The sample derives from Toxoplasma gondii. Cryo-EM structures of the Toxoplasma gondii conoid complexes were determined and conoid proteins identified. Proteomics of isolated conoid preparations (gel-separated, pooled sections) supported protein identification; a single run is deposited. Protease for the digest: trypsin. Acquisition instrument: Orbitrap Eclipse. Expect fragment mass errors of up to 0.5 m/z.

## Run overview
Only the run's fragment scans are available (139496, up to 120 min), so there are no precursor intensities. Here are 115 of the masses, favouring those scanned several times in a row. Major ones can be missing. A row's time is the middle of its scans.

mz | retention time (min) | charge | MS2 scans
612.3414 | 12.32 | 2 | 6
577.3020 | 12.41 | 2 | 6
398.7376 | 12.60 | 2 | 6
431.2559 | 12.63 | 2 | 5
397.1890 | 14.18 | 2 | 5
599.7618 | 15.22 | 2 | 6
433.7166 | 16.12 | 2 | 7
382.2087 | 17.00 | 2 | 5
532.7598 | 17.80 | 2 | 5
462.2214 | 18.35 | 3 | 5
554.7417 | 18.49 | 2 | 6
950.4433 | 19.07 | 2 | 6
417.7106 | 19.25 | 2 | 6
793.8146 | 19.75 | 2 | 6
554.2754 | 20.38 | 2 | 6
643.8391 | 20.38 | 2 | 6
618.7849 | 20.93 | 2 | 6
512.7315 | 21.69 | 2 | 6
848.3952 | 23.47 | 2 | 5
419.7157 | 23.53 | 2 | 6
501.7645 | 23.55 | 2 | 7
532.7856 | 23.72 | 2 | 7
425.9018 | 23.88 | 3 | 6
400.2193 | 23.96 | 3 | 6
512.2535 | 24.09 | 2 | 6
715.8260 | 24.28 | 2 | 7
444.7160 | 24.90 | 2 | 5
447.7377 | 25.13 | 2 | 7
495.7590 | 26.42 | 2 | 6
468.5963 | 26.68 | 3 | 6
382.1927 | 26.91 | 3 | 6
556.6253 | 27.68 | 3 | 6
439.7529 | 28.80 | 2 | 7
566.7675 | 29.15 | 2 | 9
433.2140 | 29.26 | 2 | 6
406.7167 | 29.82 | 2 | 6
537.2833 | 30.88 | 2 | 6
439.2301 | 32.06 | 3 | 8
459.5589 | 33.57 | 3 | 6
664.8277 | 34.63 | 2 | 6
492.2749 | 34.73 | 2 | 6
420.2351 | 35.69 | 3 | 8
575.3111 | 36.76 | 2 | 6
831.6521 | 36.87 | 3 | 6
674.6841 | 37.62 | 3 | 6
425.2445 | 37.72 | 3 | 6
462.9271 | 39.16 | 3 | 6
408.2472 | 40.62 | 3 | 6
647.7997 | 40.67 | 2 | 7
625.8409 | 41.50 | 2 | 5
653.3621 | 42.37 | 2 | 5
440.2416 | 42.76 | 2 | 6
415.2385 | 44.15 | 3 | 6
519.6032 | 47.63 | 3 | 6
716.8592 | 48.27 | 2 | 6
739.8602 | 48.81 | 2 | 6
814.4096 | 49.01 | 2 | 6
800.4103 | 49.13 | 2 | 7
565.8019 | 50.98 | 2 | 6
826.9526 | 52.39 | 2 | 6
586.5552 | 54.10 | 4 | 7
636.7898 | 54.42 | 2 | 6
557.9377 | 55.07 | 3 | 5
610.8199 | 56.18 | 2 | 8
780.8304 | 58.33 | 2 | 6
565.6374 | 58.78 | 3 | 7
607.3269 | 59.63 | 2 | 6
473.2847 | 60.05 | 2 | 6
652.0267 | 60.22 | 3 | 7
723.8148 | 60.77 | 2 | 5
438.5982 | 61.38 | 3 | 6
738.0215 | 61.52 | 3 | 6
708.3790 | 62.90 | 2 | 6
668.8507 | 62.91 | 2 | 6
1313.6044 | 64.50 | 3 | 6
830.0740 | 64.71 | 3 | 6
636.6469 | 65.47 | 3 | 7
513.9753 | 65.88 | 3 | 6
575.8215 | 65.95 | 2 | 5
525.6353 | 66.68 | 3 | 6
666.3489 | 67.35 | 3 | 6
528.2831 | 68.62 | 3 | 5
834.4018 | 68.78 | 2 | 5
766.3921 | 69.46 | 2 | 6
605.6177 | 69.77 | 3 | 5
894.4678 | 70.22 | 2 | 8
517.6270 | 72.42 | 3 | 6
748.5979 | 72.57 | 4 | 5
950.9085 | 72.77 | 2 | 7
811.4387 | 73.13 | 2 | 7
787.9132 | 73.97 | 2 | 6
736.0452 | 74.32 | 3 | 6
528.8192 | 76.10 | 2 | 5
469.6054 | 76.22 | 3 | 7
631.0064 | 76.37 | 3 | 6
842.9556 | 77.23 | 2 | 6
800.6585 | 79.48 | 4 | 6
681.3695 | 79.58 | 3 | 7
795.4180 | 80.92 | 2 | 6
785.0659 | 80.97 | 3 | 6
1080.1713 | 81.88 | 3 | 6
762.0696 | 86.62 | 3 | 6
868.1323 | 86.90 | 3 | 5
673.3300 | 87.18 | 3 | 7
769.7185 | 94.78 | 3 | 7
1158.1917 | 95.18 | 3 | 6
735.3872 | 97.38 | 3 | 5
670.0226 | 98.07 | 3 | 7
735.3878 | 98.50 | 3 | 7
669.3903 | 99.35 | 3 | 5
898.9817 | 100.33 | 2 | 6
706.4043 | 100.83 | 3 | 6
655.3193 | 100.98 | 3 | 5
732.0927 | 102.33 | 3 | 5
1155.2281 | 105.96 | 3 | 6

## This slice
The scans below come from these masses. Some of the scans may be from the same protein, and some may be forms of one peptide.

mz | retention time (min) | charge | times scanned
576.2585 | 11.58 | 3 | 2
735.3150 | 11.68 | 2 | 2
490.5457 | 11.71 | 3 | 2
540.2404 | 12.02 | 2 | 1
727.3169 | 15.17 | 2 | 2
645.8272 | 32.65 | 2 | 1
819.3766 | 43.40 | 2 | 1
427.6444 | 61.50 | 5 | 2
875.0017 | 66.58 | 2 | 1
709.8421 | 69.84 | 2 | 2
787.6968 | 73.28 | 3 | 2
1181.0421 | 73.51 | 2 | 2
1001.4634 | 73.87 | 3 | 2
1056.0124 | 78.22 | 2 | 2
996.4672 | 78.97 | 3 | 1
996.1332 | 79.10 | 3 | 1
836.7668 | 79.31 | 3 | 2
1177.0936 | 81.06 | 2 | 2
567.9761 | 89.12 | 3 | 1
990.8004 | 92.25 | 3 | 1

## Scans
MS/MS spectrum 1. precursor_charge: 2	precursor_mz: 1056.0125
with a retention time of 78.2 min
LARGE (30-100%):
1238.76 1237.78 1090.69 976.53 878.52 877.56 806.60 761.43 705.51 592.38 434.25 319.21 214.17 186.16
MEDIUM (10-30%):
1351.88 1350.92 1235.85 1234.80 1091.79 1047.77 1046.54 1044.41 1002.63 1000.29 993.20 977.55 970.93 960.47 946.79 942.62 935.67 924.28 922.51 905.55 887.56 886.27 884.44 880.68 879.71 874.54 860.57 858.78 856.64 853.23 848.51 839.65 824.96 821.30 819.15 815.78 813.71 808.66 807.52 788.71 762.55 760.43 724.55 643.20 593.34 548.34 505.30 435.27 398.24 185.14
Annotation: 319.21 (y3) | 434.25 (y4) | 505.30 (y5) | 592.38 (y6) | 705.51 (y7) | 806.60 (y8) | 877.56 (y9) | 976.53 (y10) | 1090.69 (y11) | 1237.78 (y12) | 1350.92 (y13) | 848.51 (y16²⁺) | 214.17 (b2) | 761.43 (b7) | 874.54 (b8) | 1234.80 (b11) | 860.57 (y9-NH3) | 398.24 (b4-H2O) | 856.64 (b8-H2O) | 186.16 (a2) | 435.27 (y4 13C) | 593.34 (y6 13C) | 762.55 (b7 13C) | 807.52 (y8 13C) | 878.52 (y9 13C) | 977.55 (y10 13C) | 1091.79 (y11 13C) | 1238.76 (y12 13C)
Call: NVTTSEEIFNVATISAN(+0.98)GDK [confident]

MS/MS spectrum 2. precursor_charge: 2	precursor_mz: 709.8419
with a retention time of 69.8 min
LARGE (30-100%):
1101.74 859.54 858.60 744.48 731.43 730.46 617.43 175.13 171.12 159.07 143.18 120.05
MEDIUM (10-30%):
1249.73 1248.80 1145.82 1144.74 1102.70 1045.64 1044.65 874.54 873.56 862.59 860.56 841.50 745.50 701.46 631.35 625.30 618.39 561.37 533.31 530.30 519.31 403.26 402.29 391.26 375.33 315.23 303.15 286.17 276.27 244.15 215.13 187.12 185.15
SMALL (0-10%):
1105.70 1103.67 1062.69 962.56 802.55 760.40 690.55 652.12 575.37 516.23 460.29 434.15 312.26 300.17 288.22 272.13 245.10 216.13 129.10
Annotation: 175.13 (y1) | 288.22 (y2) | 516.23 (y4) | 744.48 (y6) | 858.60 (y7) | 1062.69 (y9) | 1248.80 (y11) | 171.12 (b2) | 286.17 (b3) | 561.37 (b6) | 841.50 (y7-NH3) | 1044.65 (y9-H2O) | 143.18 (a2) | 745.50 (y6 13C) | 859.54 (y7 13C) | 1249.73 (y11 13C)
Call: AVDAGM(+15.99)NPMDLLR [confident]

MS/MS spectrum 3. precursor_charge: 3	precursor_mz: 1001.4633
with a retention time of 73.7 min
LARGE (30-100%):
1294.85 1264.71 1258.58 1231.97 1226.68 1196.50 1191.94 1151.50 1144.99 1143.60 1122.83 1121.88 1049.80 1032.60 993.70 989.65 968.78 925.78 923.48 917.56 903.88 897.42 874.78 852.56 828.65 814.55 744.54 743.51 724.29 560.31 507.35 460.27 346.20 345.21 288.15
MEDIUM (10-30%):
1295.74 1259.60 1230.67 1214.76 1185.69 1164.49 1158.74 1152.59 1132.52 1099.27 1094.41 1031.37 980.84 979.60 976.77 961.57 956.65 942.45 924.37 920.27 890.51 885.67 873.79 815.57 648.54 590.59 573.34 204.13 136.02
Annotation: 345.21 (y3) | 460.27 (y4) | 573.34 (y5) | 743.51 (y7) | 814.55 (y8) | 885.67 (y9) | 1032.60 (y10) | 590.59 (y11²⁺) | 1294.85 (y12) | 724.29 (b14²⁺) | 942.45 (b9-H2O) | 288.15 (a3) | 136.02 (imm(Y)) | 744.54 (y7 13C) | 815.57 (y8 13C)
Call: EADPTKGFNAQTGEYVDM(+15.99)M(+15.99)AAGIIDPTK [confident]

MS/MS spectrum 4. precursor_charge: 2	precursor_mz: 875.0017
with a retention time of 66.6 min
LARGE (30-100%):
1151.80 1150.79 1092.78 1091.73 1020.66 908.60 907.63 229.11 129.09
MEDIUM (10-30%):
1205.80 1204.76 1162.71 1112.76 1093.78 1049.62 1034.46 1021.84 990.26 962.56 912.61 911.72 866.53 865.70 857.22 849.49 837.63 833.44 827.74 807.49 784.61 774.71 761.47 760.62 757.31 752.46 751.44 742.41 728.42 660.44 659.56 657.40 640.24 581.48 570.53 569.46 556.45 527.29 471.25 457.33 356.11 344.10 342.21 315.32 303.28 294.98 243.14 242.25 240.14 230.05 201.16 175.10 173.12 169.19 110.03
Annotation: 175.10 (y1) | 303.28 (y2) | 807.49 (y6) | 527.29 (y8²⁺) | 1150.79 (y9) | 229.11 (b2) | 342.21 (b3) | 471.25 (b4) | 201.16 (a2) | 1151.80 (y9 13C)
Call: VELEKPFVLLYDKR [confident]

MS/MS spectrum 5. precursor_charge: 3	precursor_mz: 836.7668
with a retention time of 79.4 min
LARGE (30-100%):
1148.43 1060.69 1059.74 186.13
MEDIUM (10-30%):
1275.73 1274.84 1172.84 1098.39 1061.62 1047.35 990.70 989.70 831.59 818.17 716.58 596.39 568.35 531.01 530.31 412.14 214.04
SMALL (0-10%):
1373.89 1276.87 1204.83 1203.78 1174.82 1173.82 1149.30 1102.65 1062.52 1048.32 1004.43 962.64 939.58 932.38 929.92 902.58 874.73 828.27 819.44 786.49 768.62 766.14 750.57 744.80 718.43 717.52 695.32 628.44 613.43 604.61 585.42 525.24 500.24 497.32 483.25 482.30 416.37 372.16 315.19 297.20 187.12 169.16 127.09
Relative to scan 1, the neutral mass is about 397.27 Da heavier. Moved by the same mass: scan 1's y3 to 716.58 (y7 here), y4 to 831.59 (y8 here), y5 to 902.58 (y9 here), y6 to 989.70 (y10 here), y7 to 1102.65 (y11 here).
Annotation: 716.58 (y7) | 831.59 (y8) | 902.58 (y9) | 989.70 (y10) | 1102.65 (y11) | 1203.78 (y12) | 1274.84 (y13) | 1373.89 (y14) | 744.80 (y15²⁺) | 818.17 (y16²⁺) | 1148.43 (y22²⁺) | 315.19 (b3) | 568.35 (b10²⁺) | 297.20 (b3-H2O) | 1172.84 (b23-H2O²⁺) | 186.13 (a2 or y2-H2O) | 1047.35 (y20²⁺ or b20²⁺) | 990.70 (y10 13C) | 1204.83 (y12 13C) | 1275.73 (y13 13C)
Call: NVTTSEEIFNVATISAN(+0.98)GDKVIGK [fairly confident]

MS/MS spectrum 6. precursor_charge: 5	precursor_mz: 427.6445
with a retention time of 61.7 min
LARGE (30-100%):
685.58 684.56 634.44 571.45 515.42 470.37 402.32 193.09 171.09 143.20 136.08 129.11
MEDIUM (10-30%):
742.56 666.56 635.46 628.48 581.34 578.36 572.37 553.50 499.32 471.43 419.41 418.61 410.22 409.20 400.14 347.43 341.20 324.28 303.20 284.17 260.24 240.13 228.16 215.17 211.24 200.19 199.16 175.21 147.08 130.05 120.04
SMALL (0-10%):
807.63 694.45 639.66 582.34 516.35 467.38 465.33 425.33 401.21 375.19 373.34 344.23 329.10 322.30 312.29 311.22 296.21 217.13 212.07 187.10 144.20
Relative to scan 4, the neutral mass is about 385.20 Da heavier. Shared peaks include scan 4's y1, y2 and y6.
Annotation: 175.21 (y1) | 303.20 (y2) | 581.34 (y4) | 694.45 (y5) | 807.63 (y6) | 470.37 (y11³⁺) | 240.13 (b2-H2O) | 467.38 (b4-H2O) | 120.04 (imm(F)) | 136.08 (imm(Y)) | 582.34 (y4 13C)
Call: EQKVELEKPFVLLYDKR [confident]

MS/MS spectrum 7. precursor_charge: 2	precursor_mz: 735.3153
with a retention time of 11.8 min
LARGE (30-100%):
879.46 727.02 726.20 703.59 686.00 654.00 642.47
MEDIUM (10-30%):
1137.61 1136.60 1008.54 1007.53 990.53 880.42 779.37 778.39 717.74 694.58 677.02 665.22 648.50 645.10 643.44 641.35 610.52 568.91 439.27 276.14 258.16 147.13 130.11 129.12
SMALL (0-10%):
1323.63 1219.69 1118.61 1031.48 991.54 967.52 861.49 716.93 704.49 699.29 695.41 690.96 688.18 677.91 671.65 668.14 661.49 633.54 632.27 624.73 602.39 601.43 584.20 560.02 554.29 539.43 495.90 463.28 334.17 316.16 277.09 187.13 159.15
Annotation: 147.13 (y1) | 276.14 (y2) | 439.27 (y3) | 554.29 (y4) | 641.35 (y5) | 778.39 (y6) | 879.46 (y7) | 1007.53 (y8) | 1136.60 (y9) | 568.91 (y9²⁺) | 642.47 (y10²⁺) | 686.00 (y11²⁺) | 187.13 (b2) | 334.17 (b3) | 463.28 (b4) | 1031.48 (b9) | 1323.63 (b11) | 129.12 (y1-H2O) | 258.16 (y2-H2O) | 861.49 (y7-H2O) | 990.53 (y8-NH3) | 1118.61 (y9-H2O) | 677.02 (y11-H2O²⁺) | 316.16 (b3-H2O) | 159.15 (a2) | 726.20 (prec-H2O²⁺) | 779.37 (y6 13C) | 880.42 (y7 13C) | 991.54 (y8-NH3 13C) | 1008.54 (y8 13C) | 1137.61 (y9 13C)
Call: VSM(+15.99)EQTHSDYEK [confident]

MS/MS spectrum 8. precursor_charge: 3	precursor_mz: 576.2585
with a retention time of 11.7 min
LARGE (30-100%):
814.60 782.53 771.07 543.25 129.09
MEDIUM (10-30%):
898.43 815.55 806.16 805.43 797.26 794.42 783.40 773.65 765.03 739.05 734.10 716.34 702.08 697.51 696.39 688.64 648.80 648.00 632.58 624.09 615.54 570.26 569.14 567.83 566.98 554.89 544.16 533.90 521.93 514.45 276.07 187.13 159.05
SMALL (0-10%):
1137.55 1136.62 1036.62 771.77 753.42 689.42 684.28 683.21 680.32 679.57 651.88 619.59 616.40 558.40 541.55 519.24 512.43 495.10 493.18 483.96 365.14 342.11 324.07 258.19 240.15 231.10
Against scan 7, this peptide measures about 257.14 Da heavier. The peaks in common include scan 7's b2 and y2. Moved by the same mass, divided by the ion's charge: scan 7's y3 to 696.39 (y5 here), y5 to 898.43 (y7 here), y7 to 1136.62 (y9 here), y9²⁺ to 697.51 (y11²⁺ here), y10²⁺ to 771.07 (y12²⁺ here).
Annotation: 276.07 (y2) | 696.39 (y5) | 898.43 (y7) | 1136.62 (y9) | 569.14 (y9²⁺) | 697.51 (y11²⁺) | 771.07 (y12²⁺) | 514.45 (y12³⁺) | 814.60 (y13²⁺) | 543.25 (y13³⁺) | 187.13 (b2) | 129.09 (y1-H2O) | 258.19 (y2-H2O) | 794.42 (y6-NH3) | 159.05 (a2) | 570.26 (prec-H2O³⁺)
Call: VSM(+15.99)EQTHSDYEKEK [confident]

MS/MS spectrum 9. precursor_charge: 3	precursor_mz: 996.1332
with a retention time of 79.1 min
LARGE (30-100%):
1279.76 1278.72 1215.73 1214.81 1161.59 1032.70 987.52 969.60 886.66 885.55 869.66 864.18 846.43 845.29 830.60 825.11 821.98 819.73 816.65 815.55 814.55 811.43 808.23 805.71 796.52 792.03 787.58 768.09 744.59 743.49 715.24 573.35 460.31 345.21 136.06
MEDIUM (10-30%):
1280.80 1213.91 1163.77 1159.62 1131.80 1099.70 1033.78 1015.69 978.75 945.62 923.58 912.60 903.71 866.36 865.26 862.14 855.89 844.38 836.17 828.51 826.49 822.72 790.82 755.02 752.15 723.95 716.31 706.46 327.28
Relative to scan 3, this peptide measures about 15.99 Da lighter. Recurring here: that scan's b14²⁺, y3, y4, y5, y7, y8, y9 and y10. Shifted by that mass: that scan's y12 to 1278.72.
Annotation: 345.21 (y3) | 460.31 (y4) | 573.35 (y5) | 743.49 (y7) | 814.55 (y8) | 885.55 (y9) | 1032.70 (y10) | 1163.77 (y11) | 1278.72 (y12) | 864.18 (y16²⁺) | 978.75 (y18²⁺) | 825.11 (y23³⁺) | 846.43 (b8) | 1159.62 (b11) | 723.95 (b14²⁺) | 805.71 (b15²⁺) | 912.60 (b17²⁺) | 327.28 (y3-H2O) | 826.49 (y15-H2O²⁺) | 828.51 (b8-H2O) | 903.71 (b17-H2O²⁺) | 796.52 (b15-H2O²⁺ or y8-H2O) | 136.06 (imm(Y)) | 744.59 (y7 13C) | 815.55 (y8 13C) | 886.66 (y9 13C) | 1033.78 (y10 13C) | 1279.76 (y12 13C)
Call: EADPTKGFNAQTGEYVDMM(+15.99)AAGIIDPTK [fairly confident]; EADPTKGFNAQTGEYVDM(+15.99)MAAGIIDPTK [doubtful]
Localization is not certain.

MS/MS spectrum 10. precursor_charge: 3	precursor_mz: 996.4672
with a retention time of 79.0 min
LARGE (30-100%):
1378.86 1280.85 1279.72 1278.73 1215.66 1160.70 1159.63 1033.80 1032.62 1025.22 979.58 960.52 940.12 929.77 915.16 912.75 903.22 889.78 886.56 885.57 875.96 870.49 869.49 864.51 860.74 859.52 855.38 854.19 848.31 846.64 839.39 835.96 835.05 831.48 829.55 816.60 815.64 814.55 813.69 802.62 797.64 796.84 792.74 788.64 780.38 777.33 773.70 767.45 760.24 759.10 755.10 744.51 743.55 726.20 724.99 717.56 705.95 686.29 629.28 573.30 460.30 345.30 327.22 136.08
Annotation: 345.30 (y3) | 460.30 (y4) | 573.30 (y5) | 743.55 (y7) | 814.55 (y8) | 885.57 (y9) | 1032.62 (y10) | 1278.73 (y12) | 929.77 (y26³⁺) | 960.52 (b9) | 1159.63 (b11) | 912.75 (b17²⁺) | 136.08 (imm(Y)) | 815.64 (y8 13C) | 1160.70 (b11 13C) | 1279.72 (y12 13C)
Call: EADPTKGFNAQTGEYVDMM(+15.99)AAGIIDPTK with an M+1 precursor [leaning]; EADPTKGFNAQTGEYVDM(+15.99)MAAGIIDPTK with an M+1 precursor [doubtful]
Localization is not certain.

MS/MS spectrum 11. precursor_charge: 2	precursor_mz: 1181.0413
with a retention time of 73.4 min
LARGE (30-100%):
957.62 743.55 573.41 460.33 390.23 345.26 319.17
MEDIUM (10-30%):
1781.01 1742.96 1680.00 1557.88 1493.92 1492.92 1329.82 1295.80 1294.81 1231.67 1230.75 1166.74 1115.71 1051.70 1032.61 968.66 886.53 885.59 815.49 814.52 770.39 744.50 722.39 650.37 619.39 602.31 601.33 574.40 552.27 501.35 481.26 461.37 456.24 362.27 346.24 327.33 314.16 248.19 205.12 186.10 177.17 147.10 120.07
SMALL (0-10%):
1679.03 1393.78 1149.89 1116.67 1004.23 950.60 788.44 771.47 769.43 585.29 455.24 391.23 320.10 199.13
Against scan 9, this peptide measures about 625.31 Da lighter. The peaks in common include scan 9's y3, y4, y5, y7, y8, y9 and y10.
Annotation: 147.10 (y1) | 248.19 (y2) | 345.26 (y3) | 460.33 (y4) | 573.41 (y5) | 743.55 (y7) | 814.52 (y8) | 885.59 (y9) | 1032.61 (y10) | 1294.81 (y12) | 1393.78 (y13) | 1742.96 (y16) | 205.12 (b2) | 319.17 (b3) | 390.23 (b4) | 619.39 (b6) | 327.33 (y3-H2O) | 501.35 (b5-NH3) | 601.33 (b6-H2O) | 602.31 (b6-NH3) | 788.44 (b8-NH3) | 950.60 (b9-H2O) | 177.17 (a2) | 362.27 (a4) | 120.07 (imm(F)) | 391.23 (b4 13C) | 461.37 (y4 13C) | 574.40 (y5 13C) | 744.50 (y7 13C) | 815.49 (y8 13C) | 886.53 (y9 13C) | 1295.80 (y12 13C)
Call: GFNAQTGEYVDM(+15.99)M(+15.99)AAGIIDPTK [confident]

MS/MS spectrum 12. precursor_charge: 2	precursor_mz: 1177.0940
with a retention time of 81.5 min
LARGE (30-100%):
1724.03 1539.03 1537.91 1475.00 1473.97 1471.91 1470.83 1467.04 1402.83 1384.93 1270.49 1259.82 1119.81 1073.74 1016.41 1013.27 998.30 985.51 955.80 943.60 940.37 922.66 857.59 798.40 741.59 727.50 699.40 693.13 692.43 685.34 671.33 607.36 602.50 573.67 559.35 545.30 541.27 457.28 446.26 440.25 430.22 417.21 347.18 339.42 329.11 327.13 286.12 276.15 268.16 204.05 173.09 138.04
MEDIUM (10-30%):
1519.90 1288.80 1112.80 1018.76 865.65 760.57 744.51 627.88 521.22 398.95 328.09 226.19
Annotation: 347.18 (y3) | 446.26 (y4) | 545.30 (y5) | 1018.76 (y10) | 1119.81 (y11) | 1467.04 (y14) | 1537.91 (y15) | 1724.03 (y17) | 173.09 (b2) | 286.12 (b3) | 559.35 (b6) | 760.57 (y15-H2O²⁺) | 268.16 (b3-H2O) | 541.27 (b6-H2O) | 699.40 (b8-H2O) | 1519.90 (b16-H2O or y15-H2O) | 1539.03 (y15 13C)
Call: TALSDAASVASLM(+15.99)TTTEAAVVEAK [fairly confident]

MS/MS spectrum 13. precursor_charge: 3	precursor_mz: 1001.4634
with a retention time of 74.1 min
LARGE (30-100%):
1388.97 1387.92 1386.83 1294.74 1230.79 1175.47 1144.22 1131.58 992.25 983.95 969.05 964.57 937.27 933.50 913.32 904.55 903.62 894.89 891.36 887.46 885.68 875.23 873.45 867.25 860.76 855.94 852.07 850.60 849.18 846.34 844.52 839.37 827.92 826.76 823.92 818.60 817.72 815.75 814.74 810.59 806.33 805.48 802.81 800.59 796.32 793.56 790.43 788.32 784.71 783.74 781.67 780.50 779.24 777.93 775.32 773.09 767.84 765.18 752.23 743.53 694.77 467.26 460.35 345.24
Same precursor as scan 3 and at about the same time. The peaks in common include scan 3's y3, y4, y7, y8, y9 and y12.
Annotation: 345.24 (y3) | 460.35 (y4) | 743.53 (y7) | 814.74 (y8) | 885.68 (y9) | 1294.74 (y12) | 779.24 (y14²⁺) | 805.48 (b15²⁺) | 815.75 (y8 13C)
Call: EADPTKGFNAQTGEYVDM(+15.99)M(+15.99)AAGIIDPTK [fairly confident]

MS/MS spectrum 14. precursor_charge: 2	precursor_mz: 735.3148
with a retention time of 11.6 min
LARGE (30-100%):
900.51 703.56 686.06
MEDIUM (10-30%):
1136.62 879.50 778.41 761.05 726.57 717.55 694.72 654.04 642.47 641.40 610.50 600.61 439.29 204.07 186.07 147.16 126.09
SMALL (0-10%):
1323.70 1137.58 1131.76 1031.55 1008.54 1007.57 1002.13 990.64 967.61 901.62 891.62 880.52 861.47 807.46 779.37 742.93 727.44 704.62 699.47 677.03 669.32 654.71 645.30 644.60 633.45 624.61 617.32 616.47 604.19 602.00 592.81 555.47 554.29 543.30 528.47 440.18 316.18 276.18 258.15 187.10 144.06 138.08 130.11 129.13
Same precursor as scan 7 and at about the same time. Recurring here: that scan's y4, y5, y6, y7, y8, y9, y10²⁺ and y11²⁺.
Annotation: 147.16 (y1) | 276.18 (y2) | 439.29 (y3) | 554.29 (y4) | 641.40 (y5) | 778.41 (y6) | 879.50 (y7) | 1007.57 (y8) | 1136.62 (y9) | 642.47 (y10²⁺) | 686.06 (y11²⁺) | 1031.55 (b9) | 1323.70 (b11) | 129.13 (y1-H2O) | 258.15 (y2-H2O) | 861.47 (y7-H2O) | 677.03 (y11-H2O²⁺) | 316.18 (b3-H2O) | 726.57 (prec-H2O²⁺) | 440.18 (y3 13C) | 779.37 (y6 13C) | 880.52 (y7 13C) | 1008.54 (y8 13C) | 1137.58 (y9 13C)
Call: VSM(+15.99)EQTHSDYEK [confident]

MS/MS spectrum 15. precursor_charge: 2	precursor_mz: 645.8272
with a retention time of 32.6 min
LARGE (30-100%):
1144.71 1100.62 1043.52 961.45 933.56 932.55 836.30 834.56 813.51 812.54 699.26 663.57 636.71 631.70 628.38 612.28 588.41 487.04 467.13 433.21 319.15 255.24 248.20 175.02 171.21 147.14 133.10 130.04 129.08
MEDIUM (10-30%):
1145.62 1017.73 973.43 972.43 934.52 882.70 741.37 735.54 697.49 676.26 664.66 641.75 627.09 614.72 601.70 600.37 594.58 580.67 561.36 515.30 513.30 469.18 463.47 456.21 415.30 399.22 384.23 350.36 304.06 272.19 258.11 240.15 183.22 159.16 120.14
Annotation: 147.14 (y1) | 248.20 (y2) | 319.15 (y3) | 663.57 (y6) | 588.41 (y10²⁺) | 272.19 (b2) | 513.30 (b4) | 628.38 (b5) | 699.26 (b6) | 350.36 (b6²⁺) | 812.54 (b7) | 972.43 (b8) | 1043.52 (b9) | 1144.71 (b10) | 129.08 (y1-H2O) | 255.24 (b2-NH3) | 600.37 (a5) | 636.71 (prec-H2O²⁺) | 664.66 (y6 13C) | 813.51 (b7 13C) | 1145.62 (b10 13C)
Call: DRIQDALC(+57.02)ATK [confident]

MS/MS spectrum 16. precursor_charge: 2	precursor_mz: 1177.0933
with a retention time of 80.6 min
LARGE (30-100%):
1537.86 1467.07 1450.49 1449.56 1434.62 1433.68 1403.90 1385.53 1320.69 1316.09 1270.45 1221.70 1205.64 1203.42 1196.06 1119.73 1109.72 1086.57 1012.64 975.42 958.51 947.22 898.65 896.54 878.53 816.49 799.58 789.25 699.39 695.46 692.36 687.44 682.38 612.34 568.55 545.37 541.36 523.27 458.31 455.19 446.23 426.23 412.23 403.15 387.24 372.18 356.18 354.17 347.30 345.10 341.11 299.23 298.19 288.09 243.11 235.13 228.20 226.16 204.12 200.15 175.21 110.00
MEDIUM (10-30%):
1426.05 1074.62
The same precursor as scan 12. Shared peaks include that scan's y3, y4, y5, y11 and y15.
Annotation: 347.30 (y3) | 446.23 (y4) | 545.37 (y5) | 687.44 (y7) | 1119.73 (y11) | 1537.86 (y15) | 541.36 (b6-H2O) | 612.34 (b7-H2O) | 699.39 (b8-H2O) | 816.49 (y8 or b9)
Call: TALSDAASVASLM(+15.99)TTTEAAVVEAK [fairly confident]

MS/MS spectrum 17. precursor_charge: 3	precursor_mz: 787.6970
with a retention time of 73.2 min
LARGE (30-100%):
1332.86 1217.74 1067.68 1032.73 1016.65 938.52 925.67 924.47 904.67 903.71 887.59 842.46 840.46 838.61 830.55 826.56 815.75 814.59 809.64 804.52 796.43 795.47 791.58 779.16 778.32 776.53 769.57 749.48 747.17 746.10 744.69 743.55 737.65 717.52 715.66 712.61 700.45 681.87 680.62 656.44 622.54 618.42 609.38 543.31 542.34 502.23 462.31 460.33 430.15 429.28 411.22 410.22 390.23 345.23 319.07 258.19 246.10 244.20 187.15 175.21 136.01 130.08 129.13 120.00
Same neutral mass as scan 11, in a different charge state and at about the same time. Recurring here: scan 11's b4, y3, y4, y7, y8 and y10.
Annotation: 345.23 (y3) | 460.33 (y4) | 743.55 (y7) | 814.59 (y8) | 1032.73 (y10) | 779.16 (y14²⁺) | 390.23 (b4) | 1067.68 (b10) | 838.61 (b16²⁺) | 815.75 (y8 13C)
Call: GFNAQTGEYVDM(+15.99)M(+15.99)AAGIIDPTK [fairly confident]

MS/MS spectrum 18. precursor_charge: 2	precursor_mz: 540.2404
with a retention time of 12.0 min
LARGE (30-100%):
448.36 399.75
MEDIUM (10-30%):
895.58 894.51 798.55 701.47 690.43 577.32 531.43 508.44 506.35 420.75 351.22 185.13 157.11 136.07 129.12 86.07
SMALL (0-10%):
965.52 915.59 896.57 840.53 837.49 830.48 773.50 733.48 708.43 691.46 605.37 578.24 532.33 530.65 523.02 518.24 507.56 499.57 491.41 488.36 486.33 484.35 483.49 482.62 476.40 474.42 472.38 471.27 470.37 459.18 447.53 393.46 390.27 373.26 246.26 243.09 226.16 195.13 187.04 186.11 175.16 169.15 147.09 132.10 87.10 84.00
Annotation: 175.16 (y1) | 506.35 (y4) | 577.32 (y5) | 690.43 (y6) | 837.49 (y7) | 965.52 (y8) | 483.49 (y8²⁺) | 243.09 (b2) | 390.27 (b3) | 157.11 (y1-H2O) | 226.16 (b2-NH3) | 373.26 (b3-NH3) | 486.33 (b4-NH3) | 531.43 (prec-H2O²⁺) | 86.07 (imm(L/I)) | 578.24 (y5 13C) | 691.46 (y6 13C)
Call: NQM(+15.99)LAGC(+57.02)NR [confident]

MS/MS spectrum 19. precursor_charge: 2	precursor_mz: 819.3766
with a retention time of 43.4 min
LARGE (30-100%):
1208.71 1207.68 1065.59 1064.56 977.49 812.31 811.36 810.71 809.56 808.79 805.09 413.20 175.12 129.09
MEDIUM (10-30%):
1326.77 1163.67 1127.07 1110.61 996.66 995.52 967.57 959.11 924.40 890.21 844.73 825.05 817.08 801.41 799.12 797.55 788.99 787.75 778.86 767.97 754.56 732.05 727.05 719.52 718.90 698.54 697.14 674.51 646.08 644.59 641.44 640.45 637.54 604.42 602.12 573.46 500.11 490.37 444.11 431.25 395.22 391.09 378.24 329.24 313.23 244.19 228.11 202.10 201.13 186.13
Annotation: 175.12 (y1) | 391.09 (y3) | 490.37 (y4) | 809.56 (y7) | 924.40 (y8) | 995.52 (y9) | 1110.61 (y10) | 1207.68 (y11) | 604.42 (y11²⁺) | 718.90 (y14²⁺) | 202.10 (b3) | 431.25 (b6) | 413.20 (b6-H2O) | 801.41 (a10) | 810.71 (prec-H2O²⁺) | 996.66 (y9 13C) | 1208.71 (y11 13C)
Call: SGGAGTPDADTAFVTDR [confident]

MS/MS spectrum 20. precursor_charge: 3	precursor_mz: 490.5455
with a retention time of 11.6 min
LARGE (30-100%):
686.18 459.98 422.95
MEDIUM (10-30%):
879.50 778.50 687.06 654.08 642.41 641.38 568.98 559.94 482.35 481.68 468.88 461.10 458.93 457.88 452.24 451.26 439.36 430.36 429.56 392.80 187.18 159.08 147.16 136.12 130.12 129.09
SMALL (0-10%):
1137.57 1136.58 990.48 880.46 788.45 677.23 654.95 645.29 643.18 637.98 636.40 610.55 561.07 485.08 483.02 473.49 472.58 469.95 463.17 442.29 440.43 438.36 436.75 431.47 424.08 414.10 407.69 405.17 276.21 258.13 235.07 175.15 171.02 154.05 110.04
The same neutral mass as scan 14, in a different charge state and at about the same time. The peaks in common include that scan's y1, y2, y3, y5, y6, y7, y9 and y11²⁺.
Annotation: 147.16 (y1) | 276.21 (y2) | 439.36 (y3) | 641.38 (y5) | 778.50 (y6) | 879.50 (y7) | 1136.58 (y9) | 568.98 (y9²⁺) | 686.18 (y11²⁺) | 457.88 (y11³⁺) | 187.18 (b2) | 463.17 (b4) | 458.93 (b8²⁺) | 990.48 (y8-NH3) | 559.94 (y9-H2O²⁺) | 110.04 (imm(H)) | 136.12 (imm(Y)) | 880.46 (y7 13C) | 1137.57 (y9 13C)
Call: VSM(+15.99)EQTHSDYEK [confident]

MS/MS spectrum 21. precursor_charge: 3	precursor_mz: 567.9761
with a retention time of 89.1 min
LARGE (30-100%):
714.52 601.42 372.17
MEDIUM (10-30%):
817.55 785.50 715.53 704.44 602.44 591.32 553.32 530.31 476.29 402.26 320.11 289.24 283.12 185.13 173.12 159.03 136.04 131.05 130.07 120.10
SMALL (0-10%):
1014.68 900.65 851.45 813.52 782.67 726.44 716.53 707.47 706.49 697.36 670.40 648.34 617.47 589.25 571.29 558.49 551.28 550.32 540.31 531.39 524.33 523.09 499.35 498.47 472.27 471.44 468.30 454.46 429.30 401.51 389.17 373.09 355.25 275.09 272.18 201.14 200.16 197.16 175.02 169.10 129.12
Annotation: 175.02 (y1) | 289.24 (y3) | 402.26 (y4) | 530.31 (y5) | 601.42 (y6) | 714.52 (y7) | 813.52 (y8) | 900.65 (y9) | 1014.68 (y10) | 159.03 (b2) | 389.17 (b4) | 589.25 (b6) | 272.18 (y3-NH3) | 697.36 (y7-NH3) | 372.17 (b4-NH3) | 472.27 (b5-H2O) | 571.29 (b6-H2O) | 670.40 (b7-H2O) | 373.09 (b4-NH3 13C) | 531.39 (y5 13C) | 602.44 (y6 13C) | 715.53 (y7 13C)
Call: SAETTVVNSVLAQLGGR [confident]

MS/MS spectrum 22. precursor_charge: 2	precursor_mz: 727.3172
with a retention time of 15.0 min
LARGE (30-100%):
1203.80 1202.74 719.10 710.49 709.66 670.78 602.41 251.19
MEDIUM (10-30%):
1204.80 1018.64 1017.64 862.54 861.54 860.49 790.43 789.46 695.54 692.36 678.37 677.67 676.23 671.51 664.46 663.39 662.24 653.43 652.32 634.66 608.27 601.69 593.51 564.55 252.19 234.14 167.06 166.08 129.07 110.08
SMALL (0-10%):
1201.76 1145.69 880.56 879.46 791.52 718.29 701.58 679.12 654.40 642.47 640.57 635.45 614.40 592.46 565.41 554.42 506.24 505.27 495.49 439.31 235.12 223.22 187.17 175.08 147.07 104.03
Against scan 20, this peptide measures about 15.99 Da lighter. Recurring here: scan 20's b2, y1, y3 and y7.
Annotation: 147.07 (y1) | 439.31 (y3) | 554.42 (y4) | 879.46 (y7) | 187.17 (b2) | 676.23 (b6) | 129.07 (y1-H2O) | 718.29 (prec-H2O²⁺) | 104.03 (imm(M)) | 110.08 (imm(H))
Call: VSMEQTHSDYEK [fairly confident]

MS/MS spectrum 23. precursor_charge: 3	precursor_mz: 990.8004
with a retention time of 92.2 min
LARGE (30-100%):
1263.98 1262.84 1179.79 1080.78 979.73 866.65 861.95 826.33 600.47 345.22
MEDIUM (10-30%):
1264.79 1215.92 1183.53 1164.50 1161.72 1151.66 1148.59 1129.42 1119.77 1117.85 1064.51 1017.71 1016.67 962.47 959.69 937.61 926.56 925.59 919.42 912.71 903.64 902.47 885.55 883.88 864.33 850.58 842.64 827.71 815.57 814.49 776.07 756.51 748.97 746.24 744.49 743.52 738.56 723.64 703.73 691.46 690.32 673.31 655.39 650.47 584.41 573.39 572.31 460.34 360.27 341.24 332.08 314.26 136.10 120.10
Relative to scan 9, the neutral mass is about 16.00 Da lighter. Shared peaks include scan 9's b17²⁺, y3, y4, y5, y7, y8 and y9. Shifted by that mass: scan 9's y10 to 1016.67, y12 to 1262.84.
Annotation: 345.22 (y3) | 460.34 (y4) | 573.39 (y5) | 743.52 (y7) | 814.49 (y8) | 885.55 (y9) | 1016.67 (y10) | 1262.84 (y12) | 827.71 (y15²⁺) | 912.71 (b17²⁺) | 903.64 (b17-H2O²⁺) | 120.10 (imm(F)) | 136.10 (imm(Y))
Call: EADPTKGFNAQTGEYVDMMAAGIIDPTK [fairly confident]

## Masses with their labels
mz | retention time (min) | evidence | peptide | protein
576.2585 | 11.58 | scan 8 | VSM(+15.99)EQTHSDYEKEK | HSP60
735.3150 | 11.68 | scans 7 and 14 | VSM(+15.99)EQTHSDYEK | HSP60
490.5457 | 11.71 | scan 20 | VSM(+15.99)EQTHSDYEK | HSP60
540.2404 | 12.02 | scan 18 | NQM(+15.99)LAGC(+57.02)NR | HSP60
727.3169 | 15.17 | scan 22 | VSMEQTHSDYEK | HSP60
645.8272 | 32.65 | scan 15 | DRIQDALC(+57.02)ATK | HSP60
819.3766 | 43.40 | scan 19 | SGGAGTPDADTAFVTDR | C6H2-type domain-containing protein (A0A125YZN7)
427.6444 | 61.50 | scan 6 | EQKVELEKPFVLLYDKR | HSP60
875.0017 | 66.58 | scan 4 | VELEKPFVLLYDKR | HSP60
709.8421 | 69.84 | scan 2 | AVDAGM(+15.99)NPMDLLR | HSP60
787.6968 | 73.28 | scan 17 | GFNAQTGEYVDM(+15.99)M(+15.99)AAGIIDPTK | HSP60
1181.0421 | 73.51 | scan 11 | GFNAQTGEYVDM(+15.99)M(+15.99)AAGIIDPTK | HSP60
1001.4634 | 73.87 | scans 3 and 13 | EADPTKGFNAQTGEYVDM(+15.99)M(+15.99)AAGIIDPTK | HSP60
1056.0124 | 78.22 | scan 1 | NVTTSEEIFNVATISAN(+0.98)GDK | HSP60
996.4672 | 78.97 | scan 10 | EADPTKGFNAQTGEYVDMM(+15.99)AAGIIDPTK with an M+1 precursor (site uncertain) | HSP60
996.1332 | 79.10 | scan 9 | EADPTKGFNAQTGEYVDMM(+15.99)AAGIIDPTK (site uncertain) | HSP60
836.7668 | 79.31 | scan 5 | NVTTSEEIFNVATISAN(+0.98)GDKVIGK | HSP60
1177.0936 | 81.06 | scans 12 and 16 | TALSDAASVASLM(+15.99)TTTEAAVVEAK | HSP60
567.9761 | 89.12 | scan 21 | SAETTVVNSVLAQLGGR | C6H2-type domain-containing protein (A0A125YZN7)
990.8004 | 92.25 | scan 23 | EADPTKGFNAQTGEYVDMMAAGIIDPTK | HSP60

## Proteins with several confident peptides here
- Scans 1, 2, 3, 4, 5, 6, 7, 8, 9, 10, 11, 12, 13, 14, 15, 16, 17, 18, 20, 22 and 23: 12 peptides of Heat shock protein HSP60 (HSP60, A0A125YNH2). These scans cover residues 36-44, 128-140, 159-182, 232-248, 375-388, 418-428, 496-523 and 527-550 of its 575 residues.
- Scans 19 and 21: 2 peptides of C6H2-type domain-containing protein (TGME49_294220, A0A125YZN7). These scans cover residues 297-313 and 482-498 of its 603 residues.